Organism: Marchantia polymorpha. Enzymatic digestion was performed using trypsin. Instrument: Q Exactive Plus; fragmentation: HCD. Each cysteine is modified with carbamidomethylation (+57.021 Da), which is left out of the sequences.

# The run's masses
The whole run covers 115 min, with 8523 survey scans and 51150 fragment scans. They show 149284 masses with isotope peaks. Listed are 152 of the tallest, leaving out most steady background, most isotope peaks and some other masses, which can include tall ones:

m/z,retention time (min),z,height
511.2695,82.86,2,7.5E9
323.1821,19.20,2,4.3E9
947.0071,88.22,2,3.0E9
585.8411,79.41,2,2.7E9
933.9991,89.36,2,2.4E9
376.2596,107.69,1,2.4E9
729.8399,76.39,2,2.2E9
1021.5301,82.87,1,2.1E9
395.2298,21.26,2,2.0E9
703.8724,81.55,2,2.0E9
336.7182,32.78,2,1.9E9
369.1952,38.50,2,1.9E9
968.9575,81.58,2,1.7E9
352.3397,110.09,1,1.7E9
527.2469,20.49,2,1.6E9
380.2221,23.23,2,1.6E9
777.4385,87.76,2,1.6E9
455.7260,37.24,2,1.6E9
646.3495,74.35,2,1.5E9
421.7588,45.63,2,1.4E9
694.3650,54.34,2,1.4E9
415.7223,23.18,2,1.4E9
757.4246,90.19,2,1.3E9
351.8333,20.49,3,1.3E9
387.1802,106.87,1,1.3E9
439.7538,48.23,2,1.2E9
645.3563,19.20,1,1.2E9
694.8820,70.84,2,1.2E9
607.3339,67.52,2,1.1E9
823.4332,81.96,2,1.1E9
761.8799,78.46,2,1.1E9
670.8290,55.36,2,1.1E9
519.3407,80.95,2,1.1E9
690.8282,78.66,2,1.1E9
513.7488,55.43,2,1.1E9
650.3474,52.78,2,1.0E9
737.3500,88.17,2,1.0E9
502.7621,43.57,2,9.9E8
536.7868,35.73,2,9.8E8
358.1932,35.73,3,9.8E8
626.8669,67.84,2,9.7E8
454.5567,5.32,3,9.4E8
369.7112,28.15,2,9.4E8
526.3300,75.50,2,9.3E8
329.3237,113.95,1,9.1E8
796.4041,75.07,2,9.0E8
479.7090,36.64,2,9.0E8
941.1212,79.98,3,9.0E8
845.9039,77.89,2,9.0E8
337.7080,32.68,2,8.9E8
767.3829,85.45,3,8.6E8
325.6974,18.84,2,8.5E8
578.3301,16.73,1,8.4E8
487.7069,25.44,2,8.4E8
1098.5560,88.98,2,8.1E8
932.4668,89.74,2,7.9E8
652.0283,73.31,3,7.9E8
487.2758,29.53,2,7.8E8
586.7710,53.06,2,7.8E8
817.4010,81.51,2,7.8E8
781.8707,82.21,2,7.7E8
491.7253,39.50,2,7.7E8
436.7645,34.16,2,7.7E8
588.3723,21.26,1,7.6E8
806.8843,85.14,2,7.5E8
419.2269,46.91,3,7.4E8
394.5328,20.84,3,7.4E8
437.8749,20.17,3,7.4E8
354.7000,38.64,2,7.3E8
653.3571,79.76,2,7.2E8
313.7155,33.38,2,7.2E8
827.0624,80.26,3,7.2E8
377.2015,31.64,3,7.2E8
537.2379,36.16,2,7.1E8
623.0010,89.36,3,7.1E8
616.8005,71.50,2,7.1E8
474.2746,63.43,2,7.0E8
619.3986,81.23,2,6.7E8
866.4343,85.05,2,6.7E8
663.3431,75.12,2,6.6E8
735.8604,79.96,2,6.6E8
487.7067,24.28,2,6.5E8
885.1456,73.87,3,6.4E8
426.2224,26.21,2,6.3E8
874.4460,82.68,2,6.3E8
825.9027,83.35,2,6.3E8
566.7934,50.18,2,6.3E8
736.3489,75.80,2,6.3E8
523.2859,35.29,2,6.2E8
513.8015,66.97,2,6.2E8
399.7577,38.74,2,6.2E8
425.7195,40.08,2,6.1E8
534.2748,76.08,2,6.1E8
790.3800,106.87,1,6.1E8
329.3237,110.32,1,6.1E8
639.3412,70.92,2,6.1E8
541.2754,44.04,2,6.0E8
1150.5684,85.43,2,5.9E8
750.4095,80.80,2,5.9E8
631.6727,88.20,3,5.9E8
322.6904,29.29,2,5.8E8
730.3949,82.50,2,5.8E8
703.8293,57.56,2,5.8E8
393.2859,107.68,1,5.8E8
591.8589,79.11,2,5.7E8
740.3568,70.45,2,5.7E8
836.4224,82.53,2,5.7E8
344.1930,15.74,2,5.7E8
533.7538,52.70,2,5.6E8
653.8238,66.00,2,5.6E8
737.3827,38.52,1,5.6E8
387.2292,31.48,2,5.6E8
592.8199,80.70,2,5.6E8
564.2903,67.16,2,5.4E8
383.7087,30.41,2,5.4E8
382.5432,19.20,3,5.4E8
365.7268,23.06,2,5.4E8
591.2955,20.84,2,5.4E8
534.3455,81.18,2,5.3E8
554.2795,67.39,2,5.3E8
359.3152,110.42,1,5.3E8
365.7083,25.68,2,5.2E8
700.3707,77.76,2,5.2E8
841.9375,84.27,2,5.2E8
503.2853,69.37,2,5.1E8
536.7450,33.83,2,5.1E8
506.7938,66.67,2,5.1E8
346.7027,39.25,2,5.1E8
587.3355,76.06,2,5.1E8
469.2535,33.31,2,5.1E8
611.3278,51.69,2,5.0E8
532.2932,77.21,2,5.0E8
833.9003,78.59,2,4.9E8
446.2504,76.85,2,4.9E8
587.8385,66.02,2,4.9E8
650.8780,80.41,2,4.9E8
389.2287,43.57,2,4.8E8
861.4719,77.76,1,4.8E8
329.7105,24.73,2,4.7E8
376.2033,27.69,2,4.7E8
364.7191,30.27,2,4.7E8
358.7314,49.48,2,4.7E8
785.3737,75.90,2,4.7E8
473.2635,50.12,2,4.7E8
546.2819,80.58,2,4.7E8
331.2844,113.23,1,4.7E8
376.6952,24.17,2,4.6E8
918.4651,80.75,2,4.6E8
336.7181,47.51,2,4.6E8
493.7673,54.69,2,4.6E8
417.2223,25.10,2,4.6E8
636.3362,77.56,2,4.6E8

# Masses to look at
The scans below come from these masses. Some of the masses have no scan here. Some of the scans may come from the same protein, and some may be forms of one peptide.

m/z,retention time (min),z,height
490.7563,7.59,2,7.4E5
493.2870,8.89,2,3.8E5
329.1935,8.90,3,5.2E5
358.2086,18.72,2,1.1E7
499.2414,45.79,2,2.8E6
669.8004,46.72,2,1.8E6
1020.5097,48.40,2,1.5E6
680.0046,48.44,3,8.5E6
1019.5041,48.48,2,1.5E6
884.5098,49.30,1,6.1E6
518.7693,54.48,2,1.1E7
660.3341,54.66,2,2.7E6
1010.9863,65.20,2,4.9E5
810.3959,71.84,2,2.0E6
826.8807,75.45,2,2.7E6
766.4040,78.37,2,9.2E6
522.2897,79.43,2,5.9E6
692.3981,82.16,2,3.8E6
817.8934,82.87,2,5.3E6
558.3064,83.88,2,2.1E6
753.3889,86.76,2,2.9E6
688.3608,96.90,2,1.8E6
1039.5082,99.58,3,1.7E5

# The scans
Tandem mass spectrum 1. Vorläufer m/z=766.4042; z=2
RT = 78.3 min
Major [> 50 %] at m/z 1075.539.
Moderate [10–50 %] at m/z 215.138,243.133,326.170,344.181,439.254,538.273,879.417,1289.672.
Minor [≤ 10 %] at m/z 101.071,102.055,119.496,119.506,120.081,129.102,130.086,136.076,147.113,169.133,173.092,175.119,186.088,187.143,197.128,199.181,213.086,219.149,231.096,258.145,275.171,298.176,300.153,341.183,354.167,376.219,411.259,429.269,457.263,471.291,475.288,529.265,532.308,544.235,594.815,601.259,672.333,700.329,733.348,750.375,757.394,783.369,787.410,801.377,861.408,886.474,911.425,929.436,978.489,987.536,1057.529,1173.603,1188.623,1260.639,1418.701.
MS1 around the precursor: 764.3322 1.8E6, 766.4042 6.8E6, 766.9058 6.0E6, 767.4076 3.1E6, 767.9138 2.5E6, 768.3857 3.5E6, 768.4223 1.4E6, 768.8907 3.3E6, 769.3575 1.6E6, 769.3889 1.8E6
Peptide matches:
* TAVSWTVNMAPVAGK (good)
Assignments: y1 147.113, y3 275.171, y5 471.291, y8 787.410, y9 886.474, y10 987.536, y11 1173.603, y12 1260.639, b2 173.092, y1-18 129.102, y1-17 130.086, y3-17 258.145, b4-18 341.183, parent-18(2+) 757.394

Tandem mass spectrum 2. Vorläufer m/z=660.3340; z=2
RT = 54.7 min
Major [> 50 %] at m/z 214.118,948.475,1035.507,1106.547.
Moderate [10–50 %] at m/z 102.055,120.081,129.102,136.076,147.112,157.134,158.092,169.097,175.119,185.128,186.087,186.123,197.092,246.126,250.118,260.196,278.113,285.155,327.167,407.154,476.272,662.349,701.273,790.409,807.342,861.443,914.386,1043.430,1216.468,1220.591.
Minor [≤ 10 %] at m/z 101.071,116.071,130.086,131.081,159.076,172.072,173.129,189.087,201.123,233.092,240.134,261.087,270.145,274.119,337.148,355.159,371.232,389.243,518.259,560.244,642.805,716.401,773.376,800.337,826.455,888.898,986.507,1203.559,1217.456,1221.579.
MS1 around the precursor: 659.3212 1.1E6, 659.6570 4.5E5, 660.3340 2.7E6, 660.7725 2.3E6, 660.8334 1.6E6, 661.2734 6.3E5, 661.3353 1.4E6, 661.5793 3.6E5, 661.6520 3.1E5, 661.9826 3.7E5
Peptide matches:
* VNASSAQWSELK (firm)
Assignments: y1 147.112, y2 260.196, y3 389.243, y4 476.272, y5 662.349, y6 790.409, y7 861.443, y8 948.475, y9 1035.507, y9(2+) 518.259, y10 1106.547, y11 1220.591, b2 214.118, b3 285.155, y1-18 129.102, y1-17 130.086, y3-18 371.232, y6-17 773.376, y11-17 1203.559, b2-17 197.092, b4-17 355.159, b10-17 1043.430, a2 186.123, int. AS-28 131.081, int. NA-28 158.092, int. AS 159.076, int. NA 186.087, int. WS 274.119, imm(Q) 101.071, imm(E) 102.055

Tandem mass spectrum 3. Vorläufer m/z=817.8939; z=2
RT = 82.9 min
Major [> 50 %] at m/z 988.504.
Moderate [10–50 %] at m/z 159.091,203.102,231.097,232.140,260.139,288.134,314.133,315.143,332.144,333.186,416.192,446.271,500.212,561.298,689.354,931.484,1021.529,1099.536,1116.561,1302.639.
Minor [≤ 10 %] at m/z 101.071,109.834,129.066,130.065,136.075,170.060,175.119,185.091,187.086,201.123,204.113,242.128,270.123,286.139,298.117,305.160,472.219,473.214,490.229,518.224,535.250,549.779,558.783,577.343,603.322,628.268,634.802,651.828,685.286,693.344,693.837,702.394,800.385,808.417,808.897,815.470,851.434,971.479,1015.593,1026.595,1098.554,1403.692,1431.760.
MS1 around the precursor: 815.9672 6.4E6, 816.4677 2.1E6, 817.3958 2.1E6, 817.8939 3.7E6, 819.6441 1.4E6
Peptide matches:
* TETWQGIEQDITGR as its M+1 isotope (firm)
Assignments: y1 175.119, y2 232.140, y3 333.186, y4 446.271, y5 561.298, y6 689.354, y8 931.484, y9 988.504, y10 1116.561, y10(2+) 558.783, y11 1302.639, y11(2+) 651.828, y12 1403.692, b2 231.097, b3 332.144, b4 518.224, y7-18 800.385, y9-17 971.479, y10-18 1098.554, y10-17 1099.536, y10-18(2+) 549.779, y12-18(2+) 693.344, y12-17(2+) 693.837, b3-18 314.133, b4-18 500.212, b5-18 628.268, b6-18 685.286, a2 203.102, a4 490.229, int. TW-28 260.139, int. TW-18 270.123, int. TW 288.134, int. WQ 315.143, int. TWQ 416.192, int. TWQG 473.214, imm(Q) 101.071, imm(W) 159.091

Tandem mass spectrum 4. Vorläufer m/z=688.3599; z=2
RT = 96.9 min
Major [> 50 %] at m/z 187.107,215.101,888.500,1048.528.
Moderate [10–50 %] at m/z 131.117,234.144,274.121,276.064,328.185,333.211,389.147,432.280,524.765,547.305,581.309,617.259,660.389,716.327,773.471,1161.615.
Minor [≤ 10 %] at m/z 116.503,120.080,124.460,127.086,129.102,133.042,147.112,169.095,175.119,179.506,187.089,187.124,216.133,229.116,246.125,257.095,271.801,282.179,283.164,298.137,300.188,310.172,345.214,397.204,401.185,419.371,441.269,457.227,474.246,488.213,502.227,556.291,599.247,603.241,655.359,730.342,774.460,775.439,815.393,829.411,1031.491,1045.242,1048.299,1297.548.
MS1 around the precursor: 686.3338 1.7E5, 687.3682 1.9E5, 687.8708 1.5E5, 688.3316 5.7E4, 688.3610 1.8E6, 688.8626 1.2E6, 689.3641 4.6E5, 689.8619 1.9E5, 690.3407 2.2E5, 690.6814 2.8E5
Peptide matches:
* DVICDLLDVVSK (firm)
Assignments: y1 147.112, y2 234.144, y3 333.211, y4 432.280, y5 547.305, y6 660.389, y7 773.471, y8 888.500, y9 1048.528, y9(2+) 524.765, y10 1161.615, y10(2+) 581.309, b2 215.101, b3 328.185, b4 488.213, b5 603.241, b6 716.327, b7 829.411, y1-18 129.102, y2-18 216.133, b3-18 310.172, a2 187.107, a3 300.188, int. DL 229.116, int. IC-28 246.125, int. IC 274.121, int. CD 276.064, int. ICD 389.147, int. LLDV 441.269, int. DLLD 457.227, int. ICDL 502.227, imm(C(cam)) 133.042

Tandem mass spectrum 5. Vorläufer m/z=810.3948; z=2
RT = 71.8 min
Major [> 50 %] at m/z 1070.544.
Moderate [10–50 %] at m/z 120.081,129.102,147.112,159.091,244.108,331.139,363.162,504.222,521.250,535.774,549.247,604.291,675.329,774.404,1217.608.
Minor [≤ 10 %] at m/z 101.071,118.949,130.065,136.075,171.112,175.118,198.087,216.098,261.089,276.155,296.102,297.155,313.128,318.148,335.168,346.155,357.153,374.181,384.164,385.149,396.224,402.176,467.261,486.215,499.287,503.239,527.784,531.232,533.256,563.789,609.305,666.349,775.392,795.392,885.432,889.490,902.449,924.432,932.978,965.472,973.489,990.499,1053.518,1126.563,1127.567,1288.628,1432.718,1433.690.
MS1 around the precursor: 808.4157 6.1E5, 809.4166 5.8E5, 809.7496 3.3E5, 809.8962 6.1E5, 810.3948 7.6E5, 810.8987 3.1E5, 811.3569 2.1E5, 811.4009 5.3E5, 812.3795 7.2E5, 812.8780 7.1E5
Peptide matches:
* WGSAFPAQVAAQEEK as its M+1 isotope (firm)
Assignments: y1 147.112, y2 276.155, y4 533.256, y5 604.291, y6 675.329, y7 774.404, y8 902.449, y9 973.489, y10 1070.544, y10(2+) 535.774, y11 1217.608, y11(2+) 609.305, y12 1288.628, y14 1432.718, b2 244.108, b3 331.139, b4 402.176, b5 549.247, y1-18 129.102, y8-17 885.432, y10-17 1053.518, b3-18 313.128, b4-18 384.164, b5-18 531.232, a4 374.181, a5 521.250, int. VA 171.112, int. GSA-18 198.087, int. GSA 216.098, int. PAQ 297.155, int. PAQV 396.224, int. PAQVA 467.261, imm(Q) 101.071, imm(F) 120.081, imm(W) 159.091

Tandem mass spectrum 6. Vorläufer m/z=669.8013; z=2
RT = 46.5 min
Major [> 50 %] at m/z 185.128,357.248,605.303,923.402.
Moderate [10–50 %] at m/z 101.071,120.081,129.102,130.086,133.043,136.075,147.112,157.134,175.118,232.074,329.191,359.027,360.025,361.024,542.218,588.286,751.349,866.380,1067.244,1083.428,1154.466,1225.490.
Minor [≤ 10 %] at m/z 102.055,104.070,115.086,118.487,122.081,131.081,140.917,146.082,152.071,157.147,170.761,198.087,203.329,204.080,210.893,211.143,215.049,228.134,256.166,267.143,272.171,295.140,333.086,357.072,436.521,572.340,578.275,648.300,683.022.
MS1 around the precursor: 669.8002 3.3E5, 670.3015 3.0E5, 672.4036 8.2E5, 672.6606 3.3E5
Peptide matches:
* IAACGDYCVGPR (firm)
Assignments: y1 175.118, y2 272.171, y3 329.191, y5 588.286, y6 751.349, y7 866.380, y8 923.402, y9 1083.428, y9(2+) 542.218, y10 1154.466, y11 1225.490, b2 185.128, b3 256.166, a2 157.134, int. AC-28 204.080, int. AC 232.074, int. CGD 333.086, imm(C(cam)) 133.043, imm(Y) 136.075

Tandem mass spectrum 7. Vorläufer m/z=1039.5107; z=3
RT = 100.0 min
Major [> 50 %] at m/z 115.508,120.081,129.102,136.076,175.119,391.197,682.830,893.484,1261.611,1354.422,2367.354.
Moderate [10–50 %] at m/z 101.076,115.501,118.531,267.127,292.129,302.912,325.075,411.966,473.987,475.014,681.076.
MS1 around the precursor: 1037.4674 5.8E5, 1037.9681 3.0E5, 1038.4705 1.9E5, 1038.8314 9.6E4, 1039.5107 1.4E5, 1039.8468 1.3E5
Peptide matches: no reliable match

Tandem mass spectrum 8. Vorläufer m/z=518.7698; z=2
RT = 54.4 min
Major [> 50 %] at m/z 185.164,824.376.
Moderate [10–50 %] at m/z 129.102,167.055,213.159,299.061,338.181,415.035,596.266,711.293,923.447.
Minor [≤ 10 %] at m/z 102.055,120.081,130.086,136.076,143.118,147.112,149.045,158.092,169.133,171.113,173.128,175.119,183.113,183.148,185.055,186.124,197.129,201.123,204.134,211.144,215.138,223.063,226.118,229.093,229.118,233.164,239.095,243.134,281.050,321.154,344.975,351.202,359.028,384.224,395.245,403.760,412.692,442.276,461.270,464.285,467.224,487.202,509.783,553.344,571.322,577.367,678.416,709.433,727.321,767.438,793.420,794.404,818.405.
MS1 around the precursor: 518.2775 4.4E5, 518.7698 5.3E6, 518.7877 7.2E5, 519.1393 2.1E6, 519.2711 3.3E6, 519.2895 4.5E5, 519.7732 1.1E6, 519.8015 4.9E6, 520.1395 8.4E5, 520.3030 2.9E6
Peptide matches:
* LVLDEEYR (firm)
Assignments: y1 175.119, y2 338.181, y3 467.224, y4 596.266, y5 711.293, y6 824.376, y6(2+) 412.692, y7 923.447, b2 213.159, y1-17 158.092, y2-17 321.154, a2 185.164, int. LD-28 201.123, int. LD 229.118, int. LDEE 487.202, imm(E) 102.055, imm(Y) 136.076
Probable co-eluting peptide: DDKTLLFGK [z=2] - y1 147.112, y2 204.134, y3 351.202, y4 464.285, y5 577.367, y6 678.416

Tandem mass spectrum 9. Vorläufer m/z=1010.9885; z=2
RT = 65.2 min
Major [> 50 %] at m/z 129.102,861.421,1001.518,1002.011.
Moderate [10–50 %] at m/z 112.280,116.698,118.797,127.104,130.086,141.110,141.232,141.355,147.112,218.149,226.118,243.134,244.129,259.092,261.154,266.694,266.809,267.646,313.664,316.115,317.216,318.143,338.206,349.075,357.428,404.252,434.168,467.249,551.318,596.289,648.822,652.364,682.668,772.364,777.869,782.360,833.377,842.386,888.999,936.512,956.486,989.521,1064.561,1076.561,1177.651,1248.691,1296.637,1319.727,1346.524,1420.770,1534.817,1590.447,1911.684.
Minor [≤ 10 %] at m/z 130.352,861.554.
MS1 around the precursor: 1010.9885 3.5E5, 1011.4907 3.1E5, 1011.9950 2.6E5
Peptide matches:
* [Gln->pyro-Glu]-QIIEEEGYSKPSSESLNK (firm)
Assignments: y1 147.112, y2 261.154, y8 861.421, y9 989.521, y10 1076.561, y12 1296.637, y12(2+) 648.822, y14(2+) 777.869, y15(2+) 842.386, b3 338.206, b4 467.249, b5 596.289, b7 782.360, y1-18 129.102, y1-17 130.086, y2-17 244.129, y15-18(2+) 833.377, int. EEG 316.115
Probable co-eluting peptide: ENNKNTAALQGNITFSVAK [z=2] - y2 218.149, y3 317.216, y5 551.318, y6 652.364, y9 936.512, y11 1177.651, y12 1248.691, y13 1319.727, y14 1420.770, y15 1534.817

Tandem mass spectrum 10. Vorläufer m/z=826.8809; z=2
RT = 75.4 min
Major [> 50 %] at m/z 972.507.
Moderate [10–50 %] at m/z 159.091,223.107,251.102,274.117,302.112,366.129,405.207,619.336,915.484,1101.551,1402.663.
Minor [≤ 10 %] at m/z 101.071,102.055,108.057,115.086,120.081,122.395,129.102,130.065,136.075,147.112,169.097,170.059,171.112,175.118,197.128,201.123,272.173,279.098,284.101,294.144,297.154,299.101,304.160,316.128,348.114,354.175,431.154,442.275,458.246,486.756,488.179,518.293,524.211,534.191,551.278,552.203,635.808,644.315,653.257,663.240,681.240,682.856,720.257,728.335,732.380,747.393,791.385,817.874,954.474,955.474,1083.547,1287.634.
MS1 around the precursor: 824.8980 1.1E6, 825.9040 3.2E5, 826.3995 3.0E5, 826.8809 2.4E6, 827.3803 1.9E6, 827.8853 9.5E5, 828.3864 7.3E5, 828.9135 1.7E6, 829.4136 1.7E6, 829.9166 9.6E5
Peptide matches:
* SYDWEGPAQTITER (firm)
Assignments: y1 175.118, y2 304.160, y3 405.207, y4 518.293, y5 619.336, y6 747.393, y8 915.484, y8(2+) 458.246, y9 972.507, y9(2+) 486.756, y10 1101.551, y10(2+) 551.278, y11 1287.634, y11(2+) 644.315, y12 1402.663, b2 251.102, b3 366.129, b4 552.203, b5 681.240, y9-17 955.474, y10-18 1083.547, y11-17(2+) 635.808, b3-18 348.114, b4-18 534.191, b5-18 663.240, b6-18 720.257, a2 223.107, a4 524.211, a5 653.257, parent-18(2+) 817.874, int. PA 169.097, int. DW-28 274.117, int. YD 279.098, int. PAQ 297.154, int. DW 302.112, int. WE 316.128, int. GPAQ 354.175, int. DWE 431.154, int. DWEG 488.179, imm(Q) 101.071, imm(E) 102.055, imm(Y) 136.075, imm(W) 159.091

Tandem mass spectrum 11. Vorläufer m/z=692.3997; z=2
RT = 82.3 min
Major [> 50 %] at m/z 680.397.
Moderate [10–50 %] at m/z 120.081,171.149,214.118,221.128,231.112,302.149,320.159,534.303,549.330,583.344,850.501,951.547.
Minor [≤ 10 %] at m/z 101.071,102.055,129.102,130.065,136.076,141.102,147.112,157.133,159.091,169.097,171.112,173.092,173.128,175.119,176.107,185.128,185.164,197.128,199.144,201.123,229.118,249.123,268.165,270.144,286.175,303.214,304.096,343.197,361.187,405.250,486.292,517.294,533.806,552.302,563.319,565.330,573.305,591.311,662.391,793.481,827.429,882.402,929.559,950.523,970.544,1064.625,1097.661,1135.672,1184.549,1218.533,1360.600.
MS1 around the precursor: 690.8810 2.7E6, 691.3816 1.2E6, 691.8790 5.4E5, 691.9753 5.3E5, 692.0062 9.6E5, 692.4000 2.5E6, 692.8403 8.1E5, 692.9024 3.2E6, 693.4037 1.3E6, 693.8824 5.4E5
Peptide matches:
* FTALTGLPPPLEK (firm)
Assignments: y1 147.112, y4 486.292, y5 583.344, y6 680.397, y7 793.481, y8 850.501, y9 951.547, y10 1064.625, y11 1135.672, b2 249.123, b3 320.159, b6 591.311, y1-18 129.102, y5-18 565.330, y6-18 662.391, b2-18 231.112, b3-18 302.149, b6-18 573.305, a2 221.128, a6 563.319, int. AL-28 157.133, int. GL 171.112, int. TA 173.092, int. AL 185.128, int. GLP 268.165, int. TAL 286.175, int. ALTG 343.197, int. LPPP 405.250, imm(E) 102.055, imm(F) 120.081

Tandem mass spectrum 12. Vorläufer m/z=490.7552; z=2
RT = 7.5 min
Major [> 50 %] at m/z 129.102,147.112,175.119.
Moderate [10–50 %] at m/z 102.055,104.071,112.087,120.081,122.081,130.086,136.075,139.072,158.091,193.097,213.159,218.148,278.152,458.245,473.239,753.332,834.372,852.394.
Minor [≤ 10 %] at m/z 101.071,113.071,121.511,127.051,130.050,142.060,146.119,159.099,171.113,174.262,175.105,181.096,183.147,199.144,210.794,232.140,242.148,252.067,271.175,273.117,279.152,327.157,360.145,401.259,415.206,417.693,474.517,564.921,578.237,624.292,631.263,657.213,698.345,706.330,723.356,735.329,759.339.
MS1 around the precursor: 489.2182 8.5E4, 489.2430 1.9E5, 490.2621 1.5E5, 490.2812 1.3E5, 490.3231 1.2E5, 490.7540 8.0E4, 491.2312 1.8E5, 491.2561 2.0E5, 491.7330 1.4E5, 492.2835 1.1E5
Peptide matches:
* KVEADYQK (good)
Assignments: y1 147.112, y5 624.292, y6 753.332, y7 852.394, b6 706.330, b7(2+) 417.693, y1-18 129.102, y1-17 130.086, y6-18 735.329, imm(Q) 101.071, imm(E) 102.055, imm(Y) 136.075

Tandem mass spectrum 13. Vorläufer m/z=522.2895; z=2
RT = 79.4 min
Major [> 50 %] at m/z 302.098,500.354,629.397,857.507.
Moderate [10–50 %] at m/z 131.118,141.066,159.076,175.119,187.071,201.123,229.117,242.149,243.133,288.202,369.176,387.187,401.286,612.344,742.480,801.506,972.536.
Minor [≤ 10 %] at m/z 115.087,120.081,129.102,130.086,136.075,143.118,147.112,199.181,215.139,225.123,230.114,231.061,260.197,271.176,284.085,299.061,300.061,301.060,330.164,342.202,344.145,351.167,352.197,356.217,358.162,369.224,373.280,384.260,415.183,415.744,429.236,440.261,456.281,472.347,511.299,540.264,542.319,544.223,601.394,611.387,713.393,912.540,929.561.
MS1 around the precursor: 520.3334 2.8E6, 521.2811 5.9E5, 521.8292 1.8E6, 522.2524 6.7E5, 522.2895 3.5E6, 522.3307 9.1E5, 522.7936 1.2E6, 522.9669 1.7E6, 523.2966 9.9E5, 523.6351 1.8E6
Peptide matches:
* ADDLEVLLR (firm)
Assignments: y1 175.119, y2 288.202, y3 401.286, y4 500.354, y5 629.397, y6 742.480, y7 857.507, y8 972.536, b2 187.071, b3 302.098, b4 415.183, b5 544.223, y2-17 271.176, y3-17 384.260, y5-18 611.387, b3-18 284.085, a2 159.076, a4 387.187, int. DL-28 201.123, int. DL 229.117, int. DD 231.061, int. LEV 342.202, int. DDL 344.145, int. DLE 358.162
Probable co-eluting peptide: IELIGTNLTTAAPPR [z=3] - b2 243.133, b3 356.217, y3 369.224, y4 440.261, y5 511.299, y6 612.344, y7 713.393

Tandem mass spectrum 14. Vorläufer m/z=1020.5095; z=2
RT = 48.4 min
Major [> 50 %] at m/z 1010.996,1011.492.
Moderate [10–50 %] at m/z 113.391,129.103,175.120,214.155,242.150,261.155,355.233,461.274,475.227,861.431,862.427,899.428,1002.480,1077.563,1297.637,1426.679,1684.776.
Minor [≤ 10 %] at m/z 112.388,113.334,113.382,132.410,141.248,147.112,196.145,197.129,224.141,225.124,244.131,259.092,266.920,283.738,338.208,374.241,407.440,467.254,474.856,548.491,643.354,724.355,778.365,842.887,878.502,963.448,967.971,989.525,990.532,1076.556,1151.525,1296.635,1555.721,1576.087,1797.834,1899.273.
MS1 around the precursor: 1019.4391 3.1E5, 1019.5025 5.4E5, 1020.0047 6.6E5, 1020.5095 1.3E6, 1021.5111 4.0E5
Peptide matches:
* QIIEEEGYSKPSSESLNK as its M+2 isotope (firm)
Assignments: y1 147.112, y2 261.155, y3 374.241, y4 461.274, y8 861.431, y9 989.525, y10 1076.556, y12 1296.635, b2 242.150, b3 355.233, y1-18 129.103, y2-17 244.131, b2-18 224.141, b2-17 225.124, b3-17 338.208, b4-17 467.254, b6-18 724.355, a2 214.155, parent-17(2+) 1010.996, y8 iso1 862.427, y9 iso1 990.532, parent-17(2+) iso1 1011.492, y10 iso1 1077.563, y12 iso1 1297.637

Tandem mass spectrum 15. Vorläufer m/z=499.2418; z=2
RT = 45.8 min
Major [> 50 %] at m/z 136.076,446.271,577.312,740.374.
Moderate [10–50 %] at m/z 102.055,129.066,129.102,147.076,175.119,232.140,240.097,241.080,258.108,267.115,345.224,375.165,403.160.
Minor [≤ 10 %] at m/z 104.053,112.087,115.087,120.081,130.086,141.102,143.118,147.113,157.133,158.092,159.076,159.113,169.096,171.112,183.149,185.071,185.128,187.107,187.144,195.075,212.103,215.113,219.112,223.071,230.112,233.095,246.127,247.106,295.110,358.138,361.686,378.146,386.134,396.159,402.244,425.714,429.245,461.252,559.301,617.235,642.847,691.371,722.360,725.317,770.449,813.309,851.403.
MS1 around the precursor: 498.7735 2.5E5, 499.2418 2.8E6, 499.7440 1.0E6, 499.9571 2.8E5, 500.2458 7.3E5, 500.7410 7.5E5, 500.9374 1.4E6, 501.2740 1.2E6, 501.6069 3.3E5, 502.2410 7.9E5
Peptide matches:
* EQYMTLGR (firm)
Assignments: y1 175.119, y2 232.140, y3 345.224, y4 446.271, y5 577.312, y6 740.374, b2 258.108, y1-17 158.092, y2-17 215.113, y4-17 429.245, y5-18 559.301, y6-18 722.360, y6-18(2+) 361.686, y7-17 851.403, y7-18(2+) 425.714, b2-18 240.097, b2-17 241.080, b3-18 403.160, a1 102.055, a2 230.112, int. LG-28 143.118, int. LG 171.112, int. MT 233.095, int. YM-28 267.115, int. YM 295.110, int. YMT-18 378.146, int. YMT 396.159, imm(M) 104.053, imm(R-17) 112.087, imm(Y) 136.076

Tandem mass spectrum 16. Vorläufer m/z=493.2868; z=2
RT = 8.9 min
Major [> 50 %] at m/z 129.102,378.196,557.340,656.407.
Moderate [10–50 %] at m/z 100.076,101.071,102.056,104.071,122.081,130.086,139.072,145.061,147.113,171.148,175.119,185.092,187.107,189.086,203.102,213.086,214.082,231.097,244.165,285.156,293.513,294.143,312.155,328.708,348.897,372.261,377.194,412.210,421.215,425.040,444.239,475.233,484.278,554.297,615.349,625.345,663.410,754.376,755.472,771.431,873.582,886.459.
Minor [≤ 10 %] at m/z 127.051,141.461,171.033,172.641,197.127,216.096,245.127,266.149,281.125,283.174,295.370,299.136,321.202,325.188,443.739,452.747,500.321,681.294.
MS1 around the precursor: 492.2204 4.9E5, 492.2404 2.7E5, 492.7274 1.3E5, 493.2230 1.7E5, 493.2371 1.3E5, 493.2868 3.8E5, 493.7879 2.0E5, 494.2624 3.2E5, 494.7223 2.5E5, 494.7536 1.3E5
Peptide matches:
* ETVVGQKPK (firm)
Assignments: y1 147.113, y2 244.165, y3 372.261, y4 500.321, y5 557.340, y6 656.407, y6(2+) 328.708, y7 755.472, b2 231.097, y1-18 129.102, y1-17 130.086, b2-18 213.086, b3-18 312.155, a1 102.056, a2 203.102, parent-18(2+) 484.278, int. VGQ 285.156, imm(Q) 101.071

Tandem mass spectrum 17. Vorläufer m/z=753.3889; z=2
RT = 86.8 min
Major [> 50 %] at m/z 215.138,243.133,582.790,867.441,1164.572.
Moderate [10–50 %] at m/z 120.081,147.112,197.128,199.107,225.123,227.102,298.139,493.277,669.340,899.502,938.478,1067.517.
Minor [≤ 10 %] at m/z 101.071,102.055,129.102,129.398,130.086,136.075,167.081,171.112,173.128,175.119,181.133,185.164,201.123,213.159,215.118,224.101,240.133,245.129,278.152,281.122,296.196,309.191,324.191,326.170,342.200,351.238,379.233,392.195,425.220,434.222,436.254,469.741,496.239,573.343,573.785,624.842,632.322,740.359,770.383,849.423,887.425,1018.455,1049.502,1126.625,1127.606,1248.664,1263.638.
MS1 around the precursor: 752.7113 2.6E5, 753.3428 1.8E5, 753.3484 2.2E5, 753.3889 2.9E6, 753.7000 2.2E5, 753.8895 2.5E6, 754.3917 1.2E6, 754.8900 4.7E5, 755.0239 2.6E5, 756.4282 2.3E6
Peptide matches:
* EIVPEAPTPFFMK (firm)
Assignments: y1 147.112, y2 278.152, y3 425.220, y5 669.340, y6 770.383, y7 867.441, y7(2+) 434.222, y8 938.478, y8(2+) 469.741, y9 1067.517, y10 1164.572, y10(2+) 582.790, y11 1263.638, y11(2+) 632.322, b2 243.133, b3 342.200, y1-18 129.102, y1-17 130.086, y7-18 849.423, y9-18 1049.502, y10-18(2+) 573.785, b2-18 225.123, b3-18 324.191, a1 102.055, a2 215.138, int. PT-28 171.112, int. IV-28 185.164, int. VP 197.128, int. PT 199.107, int. IV 213.159, int. PE 227.102, int. PF 245.129, int. PEA 298.139, int. VPE 326.170, int. PFF 392.195, int. PEAPT 496.239, imm(F) 120.081

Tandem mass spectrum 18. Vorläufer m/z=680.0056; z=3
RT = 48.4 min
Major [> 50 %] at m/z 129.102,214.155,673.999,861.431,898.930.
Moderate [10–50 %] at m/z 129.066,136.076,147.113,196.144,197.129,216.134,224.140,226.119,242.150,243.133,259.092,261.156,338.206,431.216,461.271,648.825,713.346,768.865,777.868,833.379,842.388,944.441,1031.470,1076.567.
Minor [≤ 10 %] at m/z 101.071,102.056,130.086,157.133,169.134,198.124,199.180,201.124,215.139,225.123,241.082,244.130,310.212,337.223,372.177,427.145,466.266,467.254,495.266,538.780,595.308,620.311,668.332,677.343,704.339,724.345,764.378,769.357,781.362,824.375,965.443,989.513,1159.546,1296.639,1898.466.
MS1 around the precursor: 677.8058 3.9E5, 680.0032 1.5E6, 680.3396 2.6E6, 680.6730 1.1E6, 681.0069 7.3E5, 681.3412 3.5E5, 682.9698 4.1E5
Compared with scan 9, the neutral mass is about 17.03 Da heavier. Recurring here: that scan's y1, y2, y8, y12, y12(2+), y14(2+) and y15(2+).
Peptide matches:
* QIIEEEGYSKPSSESLNK (firm)
Assignments: y1 147.113, y2 261.156, y4 461.271, y6 677.343, y7 764.378, y8 861.431, y8(2+) 431.216, y9(2+) 495.266, y10(2+) 538.780, y11(2+) 620.311, y12 1296.639, y12(2+) 648.825, y13(2+) 713.346, y14(2+) 777.868, y15(2+) 842.388, y16(2+) 898.930, b2 242.150, y1-18 129.102, y1-17 130.086, y2-17 244.130, y13-18(2+) 704.339, y14-18(2+) 768.865, y14-17(2+) 769.357, y15-18(2+) 833.379, b2-18 224.140, b2-17 225.123, b3-18 337.223, b3-17 338.206, b4-18 466.266, b4-17 467.254, b5-18 595.308, b6-18 724.345, b8-18 944.441, b9-18 1031.470, b15-17(2+) 824.375, a1 101.071, a2 214.155, parent-18(3+) 673.999, int. SK-18 198.124, int. SL 201.124, int. IE-28 215.139, int. SK 216.134, int. EE-18 241.082, int. IE 243.133, int. EE 259.092, int. IEE 372.177, imm(E) 102.056, imm(Y) 136.076

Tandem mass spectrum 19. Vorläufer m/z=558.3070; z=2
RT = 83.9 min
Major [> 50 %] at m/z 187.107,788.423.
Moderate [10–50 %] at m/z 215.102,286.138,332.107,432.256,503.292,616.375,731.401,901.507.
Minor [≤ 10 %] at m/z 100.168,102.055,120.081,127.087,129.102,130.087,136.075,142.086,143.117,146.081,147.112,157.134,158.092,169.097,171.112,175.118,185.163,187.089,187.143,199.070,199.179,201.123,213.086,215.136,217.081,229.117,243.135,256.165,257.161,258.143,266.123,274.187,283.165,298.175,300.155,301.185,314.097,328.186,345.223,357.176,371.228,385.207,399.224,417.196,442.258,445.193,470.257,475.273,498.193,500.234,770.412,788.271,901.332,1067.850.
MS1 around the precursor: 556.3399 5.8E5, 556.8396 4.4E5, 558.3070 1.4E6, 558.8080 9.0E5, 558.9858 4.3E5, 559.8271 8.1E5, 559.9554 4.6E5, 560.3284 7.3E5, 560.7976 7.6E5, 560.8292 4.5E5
Peptide matches:
* DVIGDLASAVR (firm)
Assignments: y1 175.118, y2 274.187, y3 345.223, y4 432.256, y5 503.292, y6 616.375, y7 731.401, y8 788.423, y9 901.507, b2 215.102, b3 328.186, b4 385.207, b5 500.234, y1-17 158.092, y2-17 257.161, y8-18 770.412, a2 187.107, int. IG-28 143.117, int. IG 171.112, int. DL-28 201.123, int. DL 229.117, int. SAV 258.143, int. IGD 286.138, int. DLA 300.155, int. GDLA 357.176, int. IGDL 399.224

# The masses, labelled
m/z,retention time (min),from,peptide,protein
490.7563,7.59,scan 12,KVEADYQK,Bet v I/Major latex protein domain-containing protein (A0A176WF34)
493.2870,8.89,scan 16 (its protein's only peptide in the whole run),ETVVGQKPK,LOV domain-containing protein (A0A176VWR1) (rests on one peptide)
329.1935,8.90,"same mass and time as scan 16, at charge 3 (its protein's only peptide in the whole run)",ETVVGQKPK,LOV domain-containing protein (A0A176VWR1) (rests on one peptide)
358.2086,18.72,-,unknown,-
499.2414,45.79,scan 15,EQYMTLGR,GH10 domain-containing protein (A0AAF6BNU0)
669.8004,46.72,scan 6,IAACGDYCVGPR,Amine oxidase domain-containing protein (A0AAF6AQ84)
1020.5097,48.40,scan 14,QIIEEEGYSKPSSESLNK as its M+2 isotope,Amine oxidase domain-containing protein (A0AAF6AQ84)
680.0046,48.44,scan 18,QIIEEEGYSKPSSESLNK,Amine oxidase domain-containing protein (A0AAF6AQ84)
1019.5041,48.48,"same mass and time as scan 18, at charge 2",QIIEEEGYSKPSSESLNK,Amine oxidase domain-containing protein (A0AAF6AQ84)
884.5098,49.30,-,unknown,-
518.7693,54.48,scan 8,LVLDEEYR,GH10 domain-containing protein (A0AAF6BNU0)
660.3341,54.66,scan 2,VNASSAQWSELK,GH10 domain-containing protein (A0AAF6BNU0)
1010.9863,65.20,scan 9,[Gln->pyro-Glu]-QIIEEEGYSKPSSESLNK,Amine oxidase domain-containing protein (A0AAF6AQ84)
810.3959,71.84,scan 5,WGSAFPAQVAAQEEK as its M+1 isotope,Amine oxidase domain-containing protein (A0AAF6AQ84)
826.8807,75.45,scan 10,SYDWEGPAQTITER,GH10 domain-containing protein (A0AAF6BNU0)
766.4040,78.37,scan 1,TAVSWTVNMAPVAGK,Bet v I/Major latex protein domain-containing protein (A0A176WF34)
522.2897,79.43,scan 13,ADDLEVLLR,GH10 domain-containing protein (A0AAF6BNU0)
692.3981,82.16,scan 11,FTALTGLPPPLEK,Amine oxidase domain-containing protein (A0AAF6AQ84)
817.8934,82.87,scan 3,TETWQGIEQDITGR as its M+1 isotope,GH10 domain-containing protein (A0AAF6BNU0)
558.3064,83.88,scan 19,DVIGDLASAVR,alpha-L-fucosidase (A0AAF6BLG5)
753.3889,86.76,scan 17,EIVPEAPTPFFMK,Amine oxidase domain-containing protein (A0AAF6AQ84)
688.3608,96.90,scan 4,DVICDLLDVVSK,alpha-L-fucosidase (A0AAF6BLG5)
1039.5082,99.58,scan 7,unknown,-

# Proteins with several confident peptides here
- Scans 1 and 12: 2 peptides of Bet v I/Major latex protein domain-containing protein (AXG93_2265s1030, A0A176WF34). These scans cover residues 275-289 and 309-316 of its 323 residues.
- Scans 2, 3, 8, 10, 13 and 15: 6 peptides of GH10 domain-containing protein (Mp_6g05510, A0AAF6BNU0). These scans cover residues 102-109, 275-288, 326-345, 458-471 and 836-844 of its 944 residues.
- Scans 4 and 19: 2 peptides of alpha-L-fucosidase (Mp_5g23390, A0AAF6BLG5). These scans cover residues 135-145 and 305-316 of its 491 residues.
- Scans 5, 6, 9, 11, 14, 17 and 18: 5 peptides of Amine oxidase domain-containing protein (Mp_1g14760, A0AAF6AQ84). These scans cover residues 242-254, 331-348, 359-371, 375-389 and 398-409 of its 435 residues.